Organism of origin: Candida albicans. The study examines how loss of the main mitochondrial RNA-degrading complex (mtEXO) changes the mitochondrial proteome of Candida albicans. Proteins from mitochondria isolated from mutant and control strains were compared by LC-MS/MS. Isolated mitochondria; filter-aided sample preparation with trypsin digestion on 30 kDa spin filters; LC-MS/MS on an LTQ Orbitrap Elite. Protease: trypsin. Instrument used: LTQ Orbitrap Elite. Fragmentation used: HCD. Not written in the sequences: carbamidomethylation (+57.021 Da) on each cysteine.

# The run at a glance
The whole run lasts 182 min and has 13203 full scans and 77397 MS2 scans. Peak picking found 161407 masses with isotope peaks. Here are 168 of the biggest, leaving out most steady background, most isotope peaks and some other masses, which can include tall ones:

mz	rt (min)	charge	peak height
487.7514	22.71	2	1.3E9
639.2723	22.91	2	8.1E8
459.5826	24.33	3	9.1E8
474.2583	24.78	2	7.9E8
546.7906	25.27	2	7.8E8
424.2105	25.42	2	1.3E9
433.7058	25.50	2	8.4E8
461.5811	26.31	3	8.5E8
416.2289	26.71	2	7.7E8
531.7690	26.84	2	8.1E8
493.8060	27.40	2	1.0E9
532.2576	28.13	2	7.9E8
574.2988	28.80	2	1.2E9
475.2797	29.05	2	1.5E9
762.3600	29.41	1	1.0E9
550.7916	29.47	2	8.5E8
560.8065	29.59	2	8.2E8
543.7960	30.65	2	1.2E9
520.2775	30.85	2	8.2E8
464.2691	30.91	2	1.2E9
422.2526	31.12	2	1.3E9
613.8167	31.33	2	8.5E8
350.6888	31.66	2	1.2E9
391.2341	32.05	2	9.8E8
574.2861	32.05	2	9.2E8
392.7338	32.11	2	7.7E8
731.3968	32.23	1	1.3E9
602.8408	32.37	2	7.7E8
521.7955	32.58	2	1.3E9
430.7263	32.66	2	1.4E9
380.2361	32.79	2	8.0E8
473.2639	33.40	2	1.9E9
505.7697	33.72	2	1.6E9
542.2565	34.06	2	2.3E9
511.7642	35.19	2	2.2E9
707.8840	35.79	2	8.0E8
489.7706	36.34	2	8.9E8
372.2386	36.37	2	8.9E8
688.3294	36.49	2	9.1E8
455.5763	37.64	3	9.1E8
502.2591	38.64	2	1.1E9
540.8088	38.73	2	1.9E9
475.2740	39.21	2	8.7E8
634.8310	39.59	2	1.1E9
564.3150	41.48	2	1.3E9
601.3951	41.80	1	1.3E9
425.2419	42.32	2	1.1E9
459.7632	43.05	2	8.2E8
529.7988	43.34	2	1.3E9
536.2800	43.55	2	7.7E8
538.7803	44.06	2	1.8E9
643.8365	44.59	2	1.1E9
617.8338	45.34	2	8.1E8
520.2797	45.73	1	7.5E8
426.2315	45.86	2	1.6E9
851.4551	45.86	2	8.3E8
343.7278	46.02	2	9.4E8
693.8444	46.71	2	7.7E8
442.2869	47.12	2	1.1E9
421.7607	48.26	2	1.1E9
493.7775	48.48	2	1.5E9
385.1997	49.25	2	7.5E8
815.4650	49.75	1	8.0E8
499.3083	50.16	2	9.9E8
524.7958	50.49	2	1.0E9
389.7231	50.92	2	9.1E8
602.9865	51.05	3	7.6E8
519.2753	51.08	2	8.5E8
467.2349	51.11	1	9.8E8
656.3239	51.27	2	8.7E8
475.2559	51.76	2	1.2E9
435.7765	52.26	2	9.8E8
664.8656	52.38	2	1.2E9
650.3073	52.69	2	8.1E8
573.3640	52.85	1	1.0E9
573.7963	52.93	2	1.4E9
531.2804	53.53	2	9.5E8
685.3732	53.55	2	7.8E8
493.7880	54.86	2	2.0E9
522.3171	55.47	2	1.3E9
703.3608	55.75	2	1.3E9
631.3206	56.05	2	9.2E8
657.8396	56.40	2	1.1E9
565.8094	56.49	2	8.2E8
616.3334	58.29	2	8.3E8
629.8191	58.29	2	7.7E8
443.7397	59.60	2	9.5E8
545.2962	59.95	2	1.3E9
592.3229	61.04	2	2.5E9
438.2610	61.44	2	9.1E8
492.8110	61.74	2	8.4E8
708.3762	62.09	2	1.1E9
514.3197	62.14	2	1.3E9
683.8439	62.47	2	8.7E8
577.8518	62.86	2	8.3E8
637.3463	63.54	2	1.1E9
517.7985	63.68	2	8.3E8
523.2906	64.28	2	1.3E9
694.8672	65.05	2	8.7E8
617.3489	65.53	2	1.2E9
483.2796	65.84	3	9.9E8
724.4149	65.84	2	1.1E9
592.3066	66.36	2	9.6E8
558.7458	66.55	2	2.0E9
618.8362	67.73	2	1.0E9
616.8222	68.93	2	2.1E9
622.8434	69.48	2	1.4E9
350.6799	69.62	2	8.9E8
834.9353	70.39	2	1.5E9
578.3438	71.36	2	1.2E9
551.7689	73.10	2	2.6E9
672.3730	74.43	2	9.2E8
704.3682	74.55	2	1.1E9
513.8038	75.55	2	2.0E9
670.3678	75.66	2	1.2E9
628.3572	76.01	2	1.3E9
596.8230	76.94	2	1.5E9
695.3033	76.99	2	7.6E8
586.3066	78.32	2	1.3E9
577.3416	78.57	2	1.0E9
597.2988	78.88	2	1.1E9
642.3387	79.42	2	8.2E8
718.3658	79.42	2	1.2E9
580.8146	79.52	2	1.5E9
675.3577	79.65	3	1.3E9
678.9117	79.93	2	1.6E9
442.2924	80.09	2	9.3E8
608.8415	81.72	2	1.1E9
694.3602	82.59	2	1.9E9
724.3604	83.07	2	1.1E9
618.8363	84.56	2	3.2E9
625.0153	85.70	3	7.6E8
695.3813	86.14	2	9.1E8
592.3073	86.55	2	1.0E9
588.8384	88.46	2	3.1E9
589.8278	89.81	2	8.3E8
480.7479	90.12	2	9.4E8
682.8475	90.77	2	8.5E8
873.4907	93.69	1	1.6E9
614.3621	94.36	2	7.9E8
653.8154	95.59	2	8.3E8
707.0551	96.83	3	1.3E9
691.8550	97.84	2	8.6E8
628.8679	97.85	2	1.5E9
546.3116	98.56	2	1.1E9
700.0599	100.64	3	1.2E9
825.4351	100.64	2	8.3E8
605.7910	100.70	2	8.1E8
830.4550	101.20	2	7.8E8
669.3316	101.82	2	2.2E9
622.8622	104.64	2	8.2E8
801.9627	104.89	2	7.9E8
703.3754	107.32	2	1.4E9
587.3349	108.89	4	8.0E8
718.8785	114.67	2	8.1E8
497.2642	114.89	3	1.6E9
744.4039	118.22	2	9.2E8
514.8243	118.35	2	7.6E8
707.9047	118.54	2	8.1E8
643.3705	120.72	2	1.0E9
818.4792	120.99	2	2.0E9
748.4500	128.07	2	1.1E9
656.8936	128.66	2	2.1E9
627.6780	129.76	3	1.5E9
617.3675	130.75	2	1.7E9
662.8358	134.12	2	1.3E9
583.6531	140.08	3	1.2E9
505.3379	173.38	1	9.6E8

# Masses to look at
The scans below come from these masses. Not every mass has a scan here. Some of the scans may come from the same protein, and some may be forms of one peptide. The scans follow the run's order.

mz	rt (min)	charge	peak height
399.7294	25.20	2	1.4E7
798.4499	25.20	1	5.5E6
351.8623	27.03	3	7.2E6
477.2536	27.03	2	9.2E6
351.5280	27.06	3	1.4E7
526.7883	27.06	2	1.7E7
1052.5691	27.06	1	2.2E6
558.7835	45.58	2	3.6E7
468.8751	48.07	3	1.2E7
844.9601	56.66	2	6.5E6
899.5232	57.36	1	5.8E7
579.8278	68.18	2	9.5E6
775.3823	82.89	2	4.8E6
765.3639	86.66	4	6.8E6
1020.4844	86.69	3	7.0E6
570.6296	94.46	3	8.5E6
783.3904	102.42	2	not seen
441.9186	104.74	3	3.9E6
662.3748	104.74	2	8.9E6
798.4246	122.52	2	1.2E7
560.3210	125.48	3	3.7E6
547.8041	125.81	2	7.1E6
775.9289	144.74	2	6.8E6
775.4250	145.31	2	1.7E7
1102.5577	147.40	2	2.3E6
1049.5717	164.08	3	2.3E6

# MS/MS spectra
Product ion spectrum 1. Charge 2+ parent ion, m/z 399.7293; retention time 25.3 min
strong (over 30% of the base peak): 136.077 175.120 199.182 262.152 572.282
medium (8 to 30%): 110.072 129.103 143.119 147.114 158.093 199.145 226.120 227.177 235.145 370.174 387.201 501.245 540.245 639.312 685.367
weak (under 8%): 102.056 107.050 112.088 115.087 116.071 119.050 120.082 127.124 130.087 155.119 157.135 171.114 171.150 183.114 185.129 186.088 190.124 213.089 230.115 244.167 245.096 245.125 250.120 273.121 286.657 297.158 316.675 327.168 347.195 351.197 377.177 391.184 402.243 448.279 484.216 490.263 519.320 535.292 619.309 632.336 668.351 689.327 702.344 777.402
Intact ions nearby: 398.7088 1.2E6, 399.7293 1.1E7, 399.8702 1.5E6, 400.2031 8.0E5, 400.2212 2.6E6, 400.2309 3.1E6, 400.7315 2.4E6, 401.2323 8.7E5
Match: ILANPDR 99%
Source protein: Rex2p (REX2, A0A1D8PGG3)
Identified fragments: {"572.282": "y5", "175.120": "y1", "199.182": "a2", "685.367": "y6", "370.174": "y3-NH3", "387.201": "y3", "227.177": "b2", "501.245": "y4", "158.093": "y1-NH3", "484.216": "y4-NH3", "112.088": "Imm-R-NH3", "273.121": "y2-NH3"}

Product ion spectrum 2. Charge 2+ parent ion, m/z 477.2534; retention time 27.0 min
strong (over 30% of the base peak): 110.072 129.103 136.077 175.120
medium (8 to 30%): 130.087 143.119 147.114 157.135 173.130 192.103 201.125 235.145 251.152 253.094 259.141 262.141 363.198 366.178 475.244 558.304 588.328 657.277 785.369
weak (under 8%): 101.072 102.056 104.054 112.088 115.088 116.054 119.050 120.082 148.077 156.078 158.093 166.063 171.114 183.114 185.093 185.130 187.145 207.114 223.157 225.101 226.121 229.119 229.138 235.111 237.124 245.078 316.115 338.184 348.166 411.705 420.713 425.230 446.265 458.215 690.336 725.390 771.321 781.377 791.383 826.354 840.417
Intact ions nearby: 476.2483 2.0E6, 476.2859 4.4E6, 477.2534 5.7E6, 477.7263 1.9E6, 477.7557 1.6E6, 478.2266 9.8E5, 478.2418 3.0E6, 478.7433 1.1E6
Match: IDHLHYR 99%
Source protein: Rex2p (REX2, A0A1D8PGG3)
Identified fragments: {"136.077": "Imm-Y", "110.072": "Imm-H", "175.120": "y1", "475.244": "y3", "588.328": "y4", "363.198": "y5++", "253.094": "DH internal", "366.178": "b3", "251.152": "HL internal", "201.125": "a2", "338.184": "y2", "158.093": "y1-NH3", "725.390": "y5", "223.157": "HL-CO internal", "348.166": "b3-H2O", "420.713": "y6++", "840.417": "y6", "112.088": "Imm-R-NH3", "229.119": "b2", "458.215": "y3-NH3", "225.101": "DH-CO internal", "411.705": "y6-H2O++"}

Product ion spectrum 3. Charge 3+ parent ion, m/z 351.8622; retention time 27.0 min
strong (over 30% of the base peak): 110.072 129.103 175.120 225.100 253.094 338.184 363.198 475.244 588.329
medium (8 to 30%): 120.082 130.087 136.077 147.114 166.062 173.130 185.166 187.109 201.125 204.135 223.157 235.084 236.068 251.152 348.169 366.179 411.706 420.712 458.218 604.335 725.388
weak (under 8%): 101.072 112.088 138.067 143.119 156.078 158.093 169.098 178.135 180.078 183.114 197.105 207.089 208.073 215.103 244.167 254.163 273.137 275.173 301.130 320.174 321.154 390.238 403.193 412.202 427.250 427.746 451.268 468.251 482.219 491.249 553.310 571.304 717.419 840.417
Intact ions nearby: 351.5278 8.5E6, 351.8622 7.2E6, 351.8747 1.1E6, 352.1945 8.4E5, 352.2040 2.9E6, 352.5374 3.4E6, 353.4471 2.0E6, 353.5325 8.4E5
Match: VIDHLHYR selected as M+1 99%
Source protein: Rex2p (REX2, A0A1D8PGG3)
Identified fragments: {"110.072": "Imm-H", "475.244": "y3", "588.329": "y4", "253.094": "DH internal", "175.120": "y1", "225.100": "DH-CO internal", "338.184": "y2", "363.198": "y5++", "136.077": "Imm-Y", "366.179": "IDH internal", "251.152": "HL internal", "185.166": "a2", "420.712": "y6++", "223.157": "HL-CO internal", "725.388": "y5", "411.706": "y6-H2O++", "458.218": "y3-NH3", "412.202": "y6-NH3++", "840.417": "y6", "320.174": "y2-H2O", "301.130": "HY internal", "321.154": "y2-NH3", "158.093": "y1-NH3", "468.251": "y7-H2O++", "571.304": "y4-NH3", "273.137": "HY-CO internal", "112.088": "Imm-R-NH3"}

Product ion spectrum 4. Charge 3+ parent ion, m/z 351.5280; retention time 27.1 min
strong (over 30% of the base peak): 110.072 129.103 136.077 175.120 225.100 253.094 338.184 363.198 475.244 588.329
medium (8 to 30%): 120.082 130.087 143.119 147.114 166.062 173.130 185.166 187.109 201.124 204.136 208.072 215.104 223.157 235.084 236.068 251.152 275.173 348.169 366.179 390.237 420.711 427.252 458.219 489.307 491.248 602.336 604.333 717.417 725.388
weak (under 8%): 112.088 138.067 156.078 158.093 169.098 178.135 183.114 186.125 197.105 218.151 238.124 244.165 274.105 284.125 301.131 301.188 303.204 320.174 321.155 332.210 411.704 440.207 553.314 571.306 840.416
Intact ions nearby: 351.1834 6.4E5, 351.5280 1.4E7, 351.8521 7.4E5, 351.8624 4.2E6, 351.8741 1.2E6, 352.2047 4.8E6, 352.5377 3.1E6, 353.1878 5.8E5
Relative to scan 2, the neutral mass is about 99.07 Da heavier. The two peak together, so the shorter may have broken off the longer in the ion source. Shared peaks include that scan's y1, y2, y3, y4, y5, y5++, y6 and y6++.
Match: VIDHLHYR 99%
Source protein: Rex2p (REX2, A0A1D8PGG3)
Identified fragments: {"110.072": "Imm-H", "475.244": "y3", "588.329": "y4", "253.094": "DH internal", "225.100": "DH-CO internal", "175.120": "y1", "338.184": "y2", "363.198": "y5++", "136.077": "Imm-Y", "185.166": "a2", "251.152": "HL internal", "366.179": "IDH internal", "420.711": "y6++", "223.157": "HL-CO internal", "725.388": "y5", "458.219": "y3-NH3", "840.416": "y6", "320.174": "y2-H2O", "411.704": "y6-H2O++", "301.131": "HY internal", "158.093": "y1-NH3", "321.155": "y2-NH3", "112.088": "Imm-R-NH3", "571.306": "y4-NH3", "238.124": "y3++"}

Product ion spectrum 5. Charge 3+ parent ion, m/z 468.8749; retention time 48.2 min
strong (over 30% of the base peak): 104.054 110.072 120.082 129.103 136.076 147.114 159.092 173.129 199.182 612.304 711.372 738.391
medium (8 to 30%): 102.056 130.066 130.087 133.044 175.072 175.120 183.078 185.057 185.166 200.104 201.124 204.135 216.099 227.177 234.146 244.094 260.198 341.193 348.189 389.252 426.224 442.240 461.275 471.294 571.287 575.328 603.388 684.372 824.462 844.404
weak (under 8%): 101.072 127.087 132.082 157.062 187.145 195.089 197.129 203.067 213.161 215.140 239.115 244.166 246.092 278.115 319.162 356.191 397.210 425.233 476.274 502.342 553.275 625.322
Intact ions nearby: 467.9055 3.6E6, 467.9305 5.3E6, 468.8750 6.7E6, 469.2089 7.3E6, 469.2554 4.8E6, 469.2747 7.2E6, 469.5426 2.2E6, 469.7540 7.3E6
Match: MNEWCIETHGK 99%
Source protein: Rex2p (REX2, A0A1D8PGG3)
Identified fragments: {"129.103": "y1-H2O", "147.114": "y1", "104.054": "Imm-M", "110.072": "Imm-H", "159.092": "Imm-W", "130.087": "y1-NH3", "571.287": "y5", "102.056": "Imm-E", "341.193": "y3", "844.404": "y7", "204.135": "y2", "442.240": "y4", "684.372": "y6", "133.044": "Imm-C(cam)", "246.092": "b2", "553.275": "y5-H2O"}

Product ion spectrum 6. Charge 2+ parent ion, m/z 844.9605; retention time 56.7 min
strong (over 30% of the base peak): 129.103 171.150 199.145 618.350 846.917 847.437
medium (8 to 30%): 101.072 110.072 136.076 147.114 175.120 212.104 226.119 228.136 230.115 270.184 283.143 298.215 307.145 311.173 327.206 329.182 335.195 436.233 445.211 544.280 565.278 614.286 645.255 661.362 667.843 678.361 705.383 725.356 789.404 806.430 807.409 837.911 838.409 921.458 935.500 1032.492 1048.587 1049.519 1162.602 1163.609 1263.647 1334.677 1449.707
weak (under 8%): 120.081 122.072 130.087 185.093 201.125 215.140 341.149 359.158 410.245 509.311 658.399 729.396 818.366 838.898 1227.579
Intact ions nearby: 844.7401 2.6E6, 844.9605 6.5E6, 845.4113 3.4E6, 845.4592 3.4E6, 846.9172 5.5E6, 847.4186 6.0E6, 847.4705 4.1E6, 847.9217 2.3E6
Match: VVVQTIQDTSPSVSTK 99%
Source protein: Protein transport protein SEC31 (PGA63, Q5AAU3)
Identified fragments: {"199.145": "b2", "171.150": "a2", "129.103": "y1-H2O", "618.350": "y6", "1049.519": "y10", "335.195": "y3", "789.404": "y8-NH3", "1163.609": "y11 isotope", "1162.602": "y11", "921.458": "y9", "147.114": "y1", "1263.647": "y12", "1032.492": "y10-NH3", "806.430": "y8", "311.173": "VQT-H2O internal", "705.383": "y7", "329.182": "VQT internal", "298.215": "b3", "101.072": "Imm-Q", "327.206": "VVQ internal", "509.311": "b5-H2O", "130.087": "y1-NH3"}

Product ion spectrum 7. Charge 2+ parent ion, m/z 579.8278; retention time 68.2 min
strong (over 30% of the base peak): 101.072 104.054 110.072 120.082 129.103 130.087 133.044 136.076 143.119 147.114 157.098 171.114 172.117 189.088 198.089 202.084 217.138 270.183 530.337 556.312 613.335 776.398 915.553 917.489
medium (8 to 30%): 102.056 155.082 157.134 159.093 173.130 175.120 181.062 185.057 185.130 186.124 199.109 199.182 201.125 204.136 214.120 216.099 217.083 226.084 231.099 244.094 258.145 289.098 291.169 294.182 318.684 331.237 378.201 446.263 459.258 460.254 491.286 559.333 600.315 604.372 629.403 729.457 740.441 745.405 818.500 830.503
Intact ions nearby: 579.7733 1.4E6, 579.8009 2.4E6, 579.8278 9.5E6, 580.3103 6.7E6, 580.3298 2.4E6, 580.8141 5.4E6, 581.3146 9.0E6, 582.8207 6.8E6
Match: QDPTLLLSSGK 98%
Source protein: Protein transport protein SEC31 (PGA63, Q5AAU3)
Identified fragments: {"129.103": "y1-H2O", "147.114": "y1", "130.087": "y1-NH3", "101.072": "a1", "915.553": "y9", "378.201": "y4", "604.372": "y6", "226.084": "b2-H2O", "491.286": "y5", "244.094": "b2", "186.124": "y2-H2O", "216.099": "a2", "291.169": "y3", "818.500": "y8", "204.136": "y2"}

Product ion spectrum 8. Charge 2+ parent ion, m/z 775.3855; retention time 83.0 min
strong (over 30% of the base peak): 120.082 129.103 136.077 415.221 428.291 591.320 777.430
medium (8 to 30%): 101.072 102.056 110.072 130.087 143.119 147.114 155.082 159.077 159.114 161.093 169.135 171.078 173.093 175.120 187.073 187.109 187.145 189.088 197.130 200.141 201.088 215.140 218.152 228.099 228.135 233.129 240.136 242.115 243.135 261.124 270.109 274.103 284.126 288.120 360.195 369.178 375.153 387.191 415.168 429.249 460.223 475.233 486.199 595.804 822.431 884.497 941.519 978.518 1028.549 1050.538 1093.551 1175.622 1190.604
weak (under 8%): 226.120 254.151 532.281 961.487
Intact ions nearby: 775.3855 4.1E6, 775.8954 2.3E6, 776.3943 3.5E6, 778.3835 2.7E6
Match: STGEFSGPMVEPLAK 99%
Source protein: Protein transport protein SEC31 (PGA63, Q5AAU3)
Identified fragments: {"129.103": "y1-H2O", "428.291": "y4", "120.082": "Imm-F", "147.114": "y1", "228.099": "b3-H2O", "1028.549": "y10", "200.141": "y2-H2O", "270.109": "TGE-H2O internal", "130.087": "y1-NH3", "941.519": "y9", "218.152": "y2", "189.088": "b2", "884.497": "y8", "171.078": "b2-H2O", "288.120": "TGE internal", "102.056": "Imm-E", "1175.622": "y11", "161.093": "a2", "375.153": "b4", "242.115": "SGP internal"}

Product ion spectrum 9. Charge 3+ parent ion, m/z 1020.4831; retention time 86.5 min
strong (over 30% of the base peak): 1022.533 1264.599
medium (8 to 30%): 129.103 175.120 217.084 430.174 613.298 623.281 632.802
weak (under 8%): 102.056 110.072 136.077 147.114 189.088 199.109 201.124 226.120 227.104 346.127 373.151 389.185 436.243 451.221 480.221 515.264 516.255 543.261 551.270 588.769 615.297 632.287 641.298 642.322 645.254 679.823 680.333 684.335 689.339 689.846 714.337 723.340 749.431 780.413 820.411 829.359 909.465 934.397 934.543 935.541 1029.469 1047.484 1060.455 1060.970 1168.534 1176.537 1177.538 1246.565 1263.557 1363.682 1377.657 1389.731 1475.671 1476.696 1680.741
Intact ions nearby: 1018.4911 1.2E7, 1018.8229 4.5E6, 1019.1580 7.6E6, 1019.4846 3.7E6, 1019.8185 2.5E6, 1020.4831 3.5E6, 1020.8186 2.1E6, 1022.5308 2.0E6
Match: SEEETKETIESLSSELPEEETKDTSTK selected as M+3 99%
Source protein: Rex2p (REX2, A0A1D8PGG3)
Identified fragments: {"1264.599": "y11", "632.802": "y11++", "129.103": "y1-H2O", "217.084": "b2", "623.281": "b11-H2O++", "147.114": "y1", "189.088": "a2", "102.056": "Imm-E", "714.337": "PEEETK internal", "1377.657": "y12", "1246.565": "y11-H2O", "689.846": "y12++ isotope", "1476.696": "y26-NH3++", "689.339": "y12++", "632.287": "b11++", "780.413": "y7", "723.340": "b13-H2O++", "436.243": "y4", "909.465": "y8", "1047.484": "b9", "1029.469": "b9-H2O", "1177.538": "b10 isotope", "551.270": "y5", "680.333": "y12-H2O++", "588.769": "b10++", "679.823": "b12-H2O++", "1168.534": "y21-NH3++", "934.397": "b8", "1176.537": "b10", "1263.557": "b11", "346.127": "b3"}

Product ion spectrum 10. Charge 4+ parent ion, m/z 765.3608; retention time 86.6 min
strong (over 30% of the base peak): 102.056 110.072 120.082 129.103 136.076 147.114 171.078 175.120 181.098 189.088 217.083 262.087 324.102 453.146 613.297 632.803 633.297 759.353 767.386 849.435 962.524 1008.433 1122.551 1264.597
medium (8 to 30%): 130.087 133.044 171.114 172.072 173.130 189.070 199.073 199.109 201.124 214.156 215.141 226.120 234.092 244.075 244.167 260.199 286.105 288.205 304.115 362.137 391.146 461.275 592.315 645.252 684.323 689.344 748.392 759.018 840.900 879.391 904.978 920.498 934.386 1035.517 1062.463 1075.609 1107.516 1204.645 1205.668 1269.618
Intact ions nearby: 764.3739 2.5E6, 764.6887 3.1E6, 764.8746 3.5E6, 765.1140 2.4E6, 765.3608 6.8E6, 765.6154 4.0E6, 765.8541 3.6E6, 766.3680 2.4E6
Match: SEEETKETIESLSSELPEEETKDTSTK selected as M+2 60%
Source protein: Rex2p (REX2, A0A1D8PGG3), if the peptide is right
Identified fragments: {"129.103": "y1-H2O", "632.803": "y11++", "1264.597": "y11", "217.083": "b2", "189.088": "a2", "147.114": "y1", "102.056": "Imm-E", "840.900": "y15++", "286.105": "SSE-H2O internal", "304.115": "SSE internal", "689.344": "y12++", "199.073": "b2-H2O", "130.087": "y1-NH3"}

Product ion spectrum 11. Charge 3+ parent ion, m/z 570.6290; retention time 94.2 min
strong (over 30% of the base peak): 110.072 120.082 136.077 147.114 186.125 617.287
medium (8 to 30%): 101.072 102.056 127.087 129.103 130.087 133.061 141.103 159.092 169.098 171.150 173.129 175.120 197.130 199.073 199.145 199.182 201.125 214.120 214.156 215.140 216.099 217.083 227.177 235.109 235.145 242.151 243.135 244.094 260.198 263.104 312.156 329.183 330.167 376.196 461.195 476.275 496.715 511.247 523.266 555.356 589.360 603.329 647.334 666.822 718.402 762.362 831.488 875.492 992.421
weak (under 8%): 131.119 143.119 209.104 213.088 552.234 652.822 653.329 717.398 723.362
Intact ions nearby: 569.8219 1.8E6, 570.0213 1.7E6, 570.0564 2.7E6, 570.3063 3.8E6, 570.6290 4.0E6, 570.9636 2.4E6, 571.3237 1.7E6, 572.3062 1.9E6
Match: NVTDLVAHANVENWK 55%; or ENSIFTNVSELELSK 20%
More than one peptide fits the precursor and some of the fragments.
Source protein: Protein transport protein SEC31 (PGA63, Q5AAU3), if the peptide is right
Identified fragments, assuming the first: {"186.125": "a2", "110.072": "Imm-H", "147.114": "y1", "129.103": "y1-H2O", "102.056": "Imm-E", "159.092": "Imm-W", "130.087": "y1-NH3", "214.120": "b2"}

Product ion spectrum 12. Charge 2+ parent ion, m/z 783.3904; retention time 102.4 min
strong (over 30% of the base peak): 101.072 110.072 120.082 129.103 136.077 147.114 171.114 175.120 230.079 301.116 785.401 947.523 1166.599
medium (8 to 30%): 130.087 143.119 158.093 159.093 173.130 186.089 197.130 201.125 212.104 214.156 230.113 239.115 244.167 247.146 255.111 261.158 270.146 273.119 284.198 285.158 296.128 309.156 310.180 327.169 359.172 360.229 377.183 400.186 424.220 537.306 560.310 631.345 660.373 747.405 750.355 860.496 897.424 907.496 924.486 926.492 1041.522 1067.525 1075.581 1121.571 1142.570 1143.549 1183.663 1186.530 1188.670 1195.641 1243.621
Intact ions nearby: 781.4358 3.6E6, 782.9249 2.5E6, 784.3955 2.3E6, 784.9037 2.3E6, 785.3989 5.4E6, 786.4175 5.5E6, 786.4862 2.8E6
Match: NDAVVCYLAGGALDK 99%
Source protein: Protein transport protein SEC31 (PGA63, Q5AAU3)
Identified fragments: {"301.116": "b3", "136.077": "Imm-Y", "230.079": "b2", "129.103": "y1-H2O", "147.114": "y1", "1166.599": "y11", "400.186": "b4", "1067.525": "y10", "186.089": "AGG internal", "631.345": "y7", "560.310": "y6", "130.087": "y1-NH3", "907.496": "y9", "273.119": "a3"}
Probably co-isolated: FTQLQSLSSGDILR (2+), giving y1 175.120, b3 377.183, y6 660.373, y7 747.405, y8 860.496, y9 947.523, y10 1075.581, y11 1188.670

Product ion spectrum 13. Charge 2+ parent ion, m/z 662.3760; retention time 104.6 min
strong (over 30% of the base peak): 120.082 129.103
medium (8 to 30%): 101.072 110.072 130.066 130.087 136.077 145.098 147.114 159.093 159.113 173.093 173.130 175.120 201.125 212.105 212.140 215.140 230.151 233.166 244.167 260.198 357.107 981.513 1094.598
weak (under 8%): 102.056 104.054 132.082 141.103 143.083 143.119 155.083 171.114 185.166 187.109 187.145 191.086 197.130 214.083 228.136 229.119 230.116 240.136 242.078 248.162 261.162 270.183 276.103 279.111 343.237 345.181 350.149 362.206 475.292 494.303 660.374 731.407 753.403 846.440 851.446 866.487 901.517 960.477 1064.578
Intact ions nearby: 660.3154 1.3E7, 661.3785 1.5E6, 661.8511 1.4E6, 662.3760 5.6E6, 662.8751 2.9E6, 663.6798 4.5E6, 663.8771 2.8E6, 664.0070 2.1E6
Match: TKLDLMQSFLK 99%
Source protein: Rex2p (REX2, A0A1D8PGG3)
Identified fragments: {"129.103": "y1-H2O", "120.082": "Imm-F", "147.114": "y1", "1094.598": "y9", "230.151": "b2", "130.087": "y1-NH3", "981.513": "y8", "101.072": "Imm-Q", "260.198": "y2", "212.140": "b2-H2O", "753.403": "y6", "494.303": "y4", "866.487": "y7", "104.054": "Imm-M", "343.237": "b3"}

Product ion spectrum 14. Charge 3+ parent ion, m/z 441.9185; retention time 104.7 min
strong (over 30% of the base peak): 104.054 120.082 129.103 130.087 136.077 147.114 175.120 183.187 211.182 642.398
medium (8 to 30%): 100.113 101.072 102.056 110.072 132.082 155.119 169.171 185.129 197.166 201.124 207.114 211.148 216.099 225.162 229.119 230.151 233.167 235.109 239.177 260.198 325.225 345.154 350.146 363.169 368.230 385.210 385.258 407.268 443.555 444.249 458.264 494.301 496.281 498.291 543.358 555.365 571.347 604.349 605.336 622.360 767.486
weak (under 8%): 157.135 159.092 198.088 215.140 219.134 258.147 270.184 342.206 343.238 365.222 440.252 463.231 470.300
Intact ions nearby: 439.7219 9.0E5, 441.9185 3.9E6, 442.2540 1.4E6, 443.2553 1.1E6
Same neutral mass as scan 13, at another charge and at about the same time. The peaks in common include that scan's b2, b3, y1, y2 and y4.
Match: TKLDLMQSFLK 99%
Source protein: Rex2p (REX2, A0A1D8PGG3)
Identified fragments: {"104.054": "Imm-M", "129.103": "y1-H2O", "120.082": "Imm-F", "147.114": "y1", "130.087": "y1-NH3", "260.198": "y2", "605.336": "y5-NH3", "494.301": "y4", "458.264": "b4", "571.347": "b5", "622.360": "y5", "101.072": "Imm-Q", "230.151": "b2", "407.268": "y3", "363.169": "QSF internal", "604.349": "y5-H2O", "325.225": "b3-H2O", "470.300": "KLDL internal", "343.238": "b3", "440.252": "b4-H2O", "342.206": "LDL internal"}

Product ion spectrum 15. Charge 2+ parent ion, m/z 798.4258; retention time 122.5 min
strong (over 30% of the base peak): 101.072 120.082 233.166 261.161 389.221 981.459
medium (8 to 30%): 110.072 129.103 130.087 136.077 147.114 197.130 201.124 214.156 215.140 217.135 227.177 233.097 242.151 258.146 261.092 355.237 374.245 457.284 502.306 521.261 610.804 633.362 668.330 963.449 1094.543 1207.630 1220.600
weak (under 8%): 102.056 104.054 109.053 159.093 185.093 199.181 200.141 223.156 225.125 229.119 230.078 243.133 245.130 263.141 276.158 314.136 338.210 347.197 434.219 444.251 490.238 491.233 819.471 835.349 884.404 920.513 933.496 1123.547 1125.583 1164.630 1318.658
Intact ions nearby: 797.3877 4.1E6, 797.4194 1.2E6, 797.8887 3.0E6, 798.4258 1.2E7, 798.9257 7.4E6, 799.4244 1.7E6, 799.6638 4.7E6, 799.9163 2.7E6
Match: FLQLLPSEFSGTEK 99%
Source protein: Protein transport protein SEC31 (PGA63, Q5AAU3)
Identified fragments: {"981.459": "y9", "120.082": "Imm-F", "389.221": "b3", "233.166": "a2", "101.072": "Imm-Q", "261.161": "b2", "242.151": "LQ internal", "129.103": "y1-H2O", "147.114": "y1", "502.306": "b4", "1094.543": "y10", "355.237": "LQL internal", "668.330": "y6", "227.177": "LL internal", "214.156": "LQ-CO internal", "1207.630": "y11", "521.261": "y5", "963.449": "y9-H2O", "130.087": "y1-NH3", "258.146": "y2-H2O", "491.233": "y9++", "199.181": "LL-CO internal", "314.136": "PSE internal", "884.404": "y8", "1318.658": "y12-NH3", "185.093": "PS internal", "276.158": "y2", "102.056": "Imm-E"}

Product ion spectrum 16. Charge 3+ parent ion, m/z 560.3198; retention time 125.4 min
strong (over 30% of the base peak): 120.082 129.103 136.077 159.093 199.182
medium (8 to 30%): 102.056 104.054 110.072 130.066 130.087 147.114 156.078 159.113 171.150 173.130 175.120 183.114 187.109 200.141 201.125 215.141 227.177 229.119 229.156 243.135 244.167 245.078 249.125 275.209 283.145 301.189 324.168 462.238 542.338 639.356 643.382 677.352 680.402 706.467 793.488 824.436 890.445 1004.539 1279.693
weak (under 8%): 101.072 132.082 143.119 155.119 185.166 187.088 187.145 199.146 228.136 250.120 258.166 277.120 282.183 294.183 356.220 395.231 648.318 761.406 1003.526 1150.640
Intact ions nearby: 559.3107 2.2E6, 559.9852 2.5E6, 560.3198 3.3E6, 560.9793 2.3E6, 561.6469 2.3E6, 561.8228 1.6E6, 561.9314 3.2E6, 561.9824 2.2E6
Match: LSVVEDELLEYIKK selected as M+1 99%
Source protein: Rex2p (REX2, A0A1D8PGG3)
Identified fragments: {"136.077": "Imm-Y", "129.103": "y1-H2O", "147.114": "y1", "102.056": "Imm-E", "201.125": "b2", "173.130": "a2", "130.087": "y1-NH3", "183.114": "b2-H2O", "275.209": "y2", "793.488": "y6", "680.402": "y5", "1279.693": "y10", "1150.640": "y9", "282.183": "b3-H2O", "356.220": "ELL internal"}

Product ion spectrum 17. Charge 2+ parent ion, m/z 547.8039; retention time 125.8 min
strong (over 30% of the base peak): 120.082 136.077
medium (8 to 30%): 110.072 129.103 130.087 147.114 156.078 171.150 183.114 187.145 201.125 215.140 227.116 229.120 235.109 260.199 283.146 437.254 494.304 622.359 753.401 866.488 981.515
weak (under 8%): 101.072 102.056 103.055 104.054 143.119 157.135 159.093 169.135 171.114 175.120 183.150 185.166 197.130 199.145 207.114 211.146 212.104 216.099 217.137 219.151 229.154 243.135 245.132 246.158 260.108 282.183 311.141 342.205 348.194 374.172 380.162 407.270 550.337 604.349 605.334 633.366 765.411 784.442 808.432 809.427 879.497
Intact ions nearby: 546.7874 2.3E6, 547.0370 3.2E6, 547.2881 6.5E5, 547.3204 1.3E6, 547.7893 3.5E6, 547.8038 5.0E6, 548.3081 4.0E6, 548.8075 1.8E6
Against scan 14, this peptide measures about 229.14 Da lighter. Recurring here: that scan's y1, y2, y3, y4 and y5. Shifted by that mass: that scan's b4 to 229.120 (b2 here), b5 to 342.205 (b3 here).
Match: LDLMQSFLK 99%
Source protein: Rex2p (REX2, A0A1D8PGG3)
Identified fragments: {"120.082": "Imm-F", "229.120": "b2", "201.125": "a2", "147.114": "y1", "129.103": "y1-H2O", "753.401": "y6", "260.199": "y2", "130.087": "y1-NH3", "981.515": "y8", "866.488": "y7", "494.304": "y4", "622.359": "y5", "605.334": "y5-NH3", "104.054": "Imm-M", "342.205": "b3", "101.072": "Imm-Q", "407.270": "y3", "348.194": "SFL internal", "604.349": "y5-H2O"}

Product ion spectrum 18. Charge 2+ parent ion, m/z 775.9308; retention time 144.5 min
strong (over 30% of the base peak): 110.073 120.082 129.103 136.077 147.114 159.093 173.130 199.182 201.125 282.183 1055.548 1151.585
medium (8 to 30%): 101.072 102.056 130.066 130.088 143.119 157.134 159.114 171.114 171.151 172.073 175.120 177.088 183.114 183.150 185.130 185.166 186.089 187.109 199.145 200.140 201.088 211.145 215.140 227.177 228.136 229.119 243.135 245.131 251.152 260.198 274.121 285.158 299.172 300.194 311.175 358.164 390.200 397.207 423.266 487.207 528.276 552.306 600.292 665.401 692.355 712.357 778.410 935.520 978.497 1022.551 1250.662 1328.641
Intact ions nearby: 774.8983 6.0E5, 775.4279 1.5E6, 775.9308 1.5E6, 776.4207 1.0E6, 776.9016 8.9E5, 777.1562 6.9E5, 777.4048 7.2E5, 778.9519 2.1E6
Match: LSVVEDELLEYIK selected as M+1 99%
Source protein: Rex2p (REX2, A0A1D8PGG3)
Identified fragments: {"136.077": "Imm-Y", "282.183": "b3-H2O", "201.125": "b2", "129.103": "y1-H2O", "147.114": "y1", "1151.585": "y9", "173.130": "a2", "183.114": "b2-H2O", "130.088": "y1-NH3", "1250.662": "y10", "1022.551": "y8", "552.306": "y4", "102.056": "Imm-E", "423.266": "y3", "300.194": "b3", "260.198": "y2", "487.207": "EDEL internal", "358.164": "DEL internal"}

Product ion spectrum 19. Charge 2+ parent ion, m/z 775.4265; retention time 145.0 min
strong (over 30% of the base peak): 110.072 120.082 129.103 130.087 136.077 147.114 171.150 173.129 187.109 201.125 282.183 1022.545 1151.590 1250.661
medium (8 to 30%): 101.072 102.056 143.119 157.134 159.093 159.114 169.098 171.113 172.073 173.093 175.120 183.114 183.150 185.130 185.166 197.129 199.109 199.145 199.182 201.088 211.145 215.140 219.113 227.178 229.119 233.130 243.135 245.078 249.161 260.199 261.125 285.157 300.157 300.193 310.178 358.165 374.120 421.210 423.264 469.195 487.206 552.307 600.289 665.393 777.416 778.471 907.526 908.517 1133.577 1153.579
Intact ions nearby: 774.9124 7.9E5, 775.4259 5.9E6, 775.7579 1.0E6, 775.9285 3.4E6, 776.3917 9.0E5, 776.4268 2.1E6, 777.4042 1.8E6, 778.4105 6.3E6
Match: LSVVEDELLEYIK 99%
Source protein: Rex2p (REX2, A0A1D8PGG3)
Identified fragments: {"282.183": "b3-H2O", "201.125": "b2", "136.077": "Imm-Y", "147.114": "y1", "1151.590": "y9", "129.103": "y1-H2O", "1250.661": "y10", "187.109": "SV internal", "173.129": "a2", "171.150": "VV-CO internal", "130.087": "y1-NH3", "1022.545": "y8", "183.114": "b2-H2O", "552.307": "y4", "159.114": "SV-CO internal", "260.199": "y2", "423.264": "y3", "300.193": "b3", "665.393": "y5", "243.135": "EL internal", "102.056": "Imm-E", "229.119": "VE internal", "358.165": "DEL internal", "199.182": "LL-CO internal", "374.120": "EDE internal", "907.526": "y7", "199.145": "VV internal", "227.178": "LL internal", "169.098": "SV-H2O internal", "245.078": "ED internal", "215.140": "EL-CO internal", "1133.577": "y9-H2O", "487.206": "EDEL internal", "778.471": "y6"}

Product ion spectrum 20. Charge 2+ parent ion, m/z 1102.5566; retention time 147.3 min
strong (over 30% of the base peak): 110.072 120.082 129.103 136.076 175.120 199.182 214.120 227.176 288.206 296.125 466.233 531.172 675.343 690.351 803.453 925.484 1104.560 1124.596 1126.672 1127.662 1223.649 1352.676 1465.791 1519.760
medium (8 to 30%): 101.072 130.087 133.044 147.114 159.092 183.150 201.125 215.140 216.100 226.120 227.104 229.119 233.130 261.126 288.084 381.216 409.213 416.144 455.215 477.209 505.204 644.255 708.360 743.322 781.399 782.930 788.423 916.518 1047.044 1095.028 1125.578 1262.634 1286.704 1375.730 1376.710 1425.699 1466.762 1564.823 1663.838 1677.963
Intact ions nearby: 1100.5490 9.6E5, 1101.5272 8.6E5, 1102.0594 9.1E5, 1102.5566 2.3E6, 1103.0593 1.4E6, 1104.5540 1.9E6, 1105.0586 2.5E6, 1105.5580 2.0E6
Match: LITASDN[Deamidated]DSCPLILTWDLR 75%; or LITASDNDSCPLILTWDLR selected as M+1 15%
Deamidation and a 13C precursor both add about 1 Da.
Source protein: Protein transport protein SEC31 (PGA63, Q5AAU3)
Identified fragments, assuming the first: {"803.453": "y6", "288.206": "y2", "1126.672": "y9", "199.182": "a2", "227.176": "b2", "175.120": "y1", "690.351": "y5", "916.518": "y7", "133.044": "Imm-C(cam)", "159.092": "Imm-W", "1286.704": "y10"}

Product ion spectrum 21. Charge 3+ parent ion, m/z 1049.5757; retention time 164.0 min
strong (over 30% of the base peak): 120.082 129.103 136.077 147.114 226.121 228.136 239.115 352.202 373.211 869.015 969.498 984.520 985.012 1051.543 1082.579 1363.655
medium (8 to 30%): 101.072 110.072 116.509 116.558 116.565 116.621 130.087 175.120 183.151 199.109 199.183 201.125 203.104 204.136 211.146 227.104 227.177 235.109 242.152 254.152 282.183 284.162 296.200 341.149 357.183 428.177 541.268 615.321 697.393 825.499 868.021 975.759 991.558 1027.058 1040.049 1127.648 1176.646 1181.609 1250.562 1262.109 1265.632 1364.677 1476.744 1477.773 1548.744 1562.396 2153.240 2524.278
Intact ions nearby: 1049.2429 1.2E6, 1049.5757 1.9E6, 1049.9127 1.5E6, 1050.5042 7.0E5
Match: THIPENSLPIYNSLTNVLEAIKPNIPEK selected as M+2 40%; or THIPENSLPIYN[Deamidated]SLTNVLEAIKPNIPEK selected as M+1 25%; or THIPENSLPIYNSLTN[Deamidated]VLEAIKPNIPEK selected as M+1 20%
Deamidation and a 13C precursor both add about 1 Da.
Source protein: Protein transport protein SEC31 (PGA63, Q5AAU3)
Identified fragments, assuming the first: {"239.115": "b2", "352.202": "b3", "136.077": "Imm-Y", "129.103": "y1-H2O", "147.114": "y1", "373.211": "y3", "110.072": "Imm-H", "697.393": "y6", "130.087": "y1-NH3", "541.268": "PENSL internal", "341.149": "PEN internal", "825.499": "y7"}

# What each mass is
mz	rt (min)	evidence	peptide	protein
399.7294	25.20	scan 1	ILANPDR	REX2
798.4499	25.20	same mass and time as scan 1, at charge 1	ILANPDR	REX2
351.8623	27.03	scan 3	VIDHLHYR selected as M+1	REX2
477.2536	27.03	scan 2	IDHLHYR	REX2
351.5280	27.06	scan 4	VIDHLHYR	REX2
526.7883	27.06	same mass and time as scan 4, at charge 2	VIDHLHYR	REX2
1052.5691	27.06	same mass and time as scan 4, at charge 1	VIDHLHYR	REX2
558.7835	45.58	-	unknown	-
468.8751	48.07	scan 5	MNEWCIETHGK	REX2
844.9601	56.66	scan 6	VVVQTIQDTSPSVSTK	PGA63
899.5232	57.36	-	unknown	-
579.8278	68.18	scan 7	QDPTLLLSSGK	PGA63
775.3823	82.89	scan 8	STGEFSGPMVEPLAK	PGA63
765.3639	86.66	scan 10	SEEETKETIESLSSELPEEETKDTSTK selected as M+2 (uncertain)	REX2, if the peptide is right
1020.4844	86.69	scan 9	SEEETKETIESLSSELPEEETKDTSTK selected as M+3	REX2
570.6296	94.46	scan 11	NVTDLVAHANVENWK (uncertain)	PGA63, if the peptide is right
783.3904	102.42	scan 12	NDAVVCYLAGGALDK	PGA63
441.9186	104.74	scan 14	TKLDLMQSFLK	REX2
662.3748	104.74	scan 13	TKLDLMQSFLK	REX2
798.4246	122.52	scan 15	FLQLLPSEFSGTEK	PGA63
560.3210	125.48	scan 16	LSVVEDELLEYIKK selected as M+1	REX2
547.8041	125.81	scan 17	LDLMQSFLK	REX2
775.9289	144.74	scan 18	LSVVEDELLEYIK selected as M+1	REX2
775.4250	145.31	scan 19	LSVVEDELLEYIK	REX2
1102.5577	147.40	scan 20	LITASDN[Deamidated]DSCPLILTWDLR (uncertain)	PGA63
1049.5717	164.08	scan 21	THIPENSLPIYNSLTNVLEAIKPNIPEK selected as M+2 (uncertain)	PGA63

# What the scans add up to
- Scans 1, 2, 3, 4, 5, 9, 13, 14, 16, 17, 18 and 19: 9 peptides of Rex2p (REX2, A0A1D8PGG3). These scans cover residues 9-19, 81-91, 98-104, 106-119, 148-155 and 207-233 of its 237 residues. Scan 10 may belong here too.
- Scans 6, 7, 8, 12, 15, 20 and 21: 7 peptides of Protein transport protein SEC31 (PGA63, Q5AAU3). These scans cover residues 227-245, 269-279, 326-341, 635-649, 700-714, 735-748 and 1158-1185 of its 1265 residues. Scan 11 may belong here too.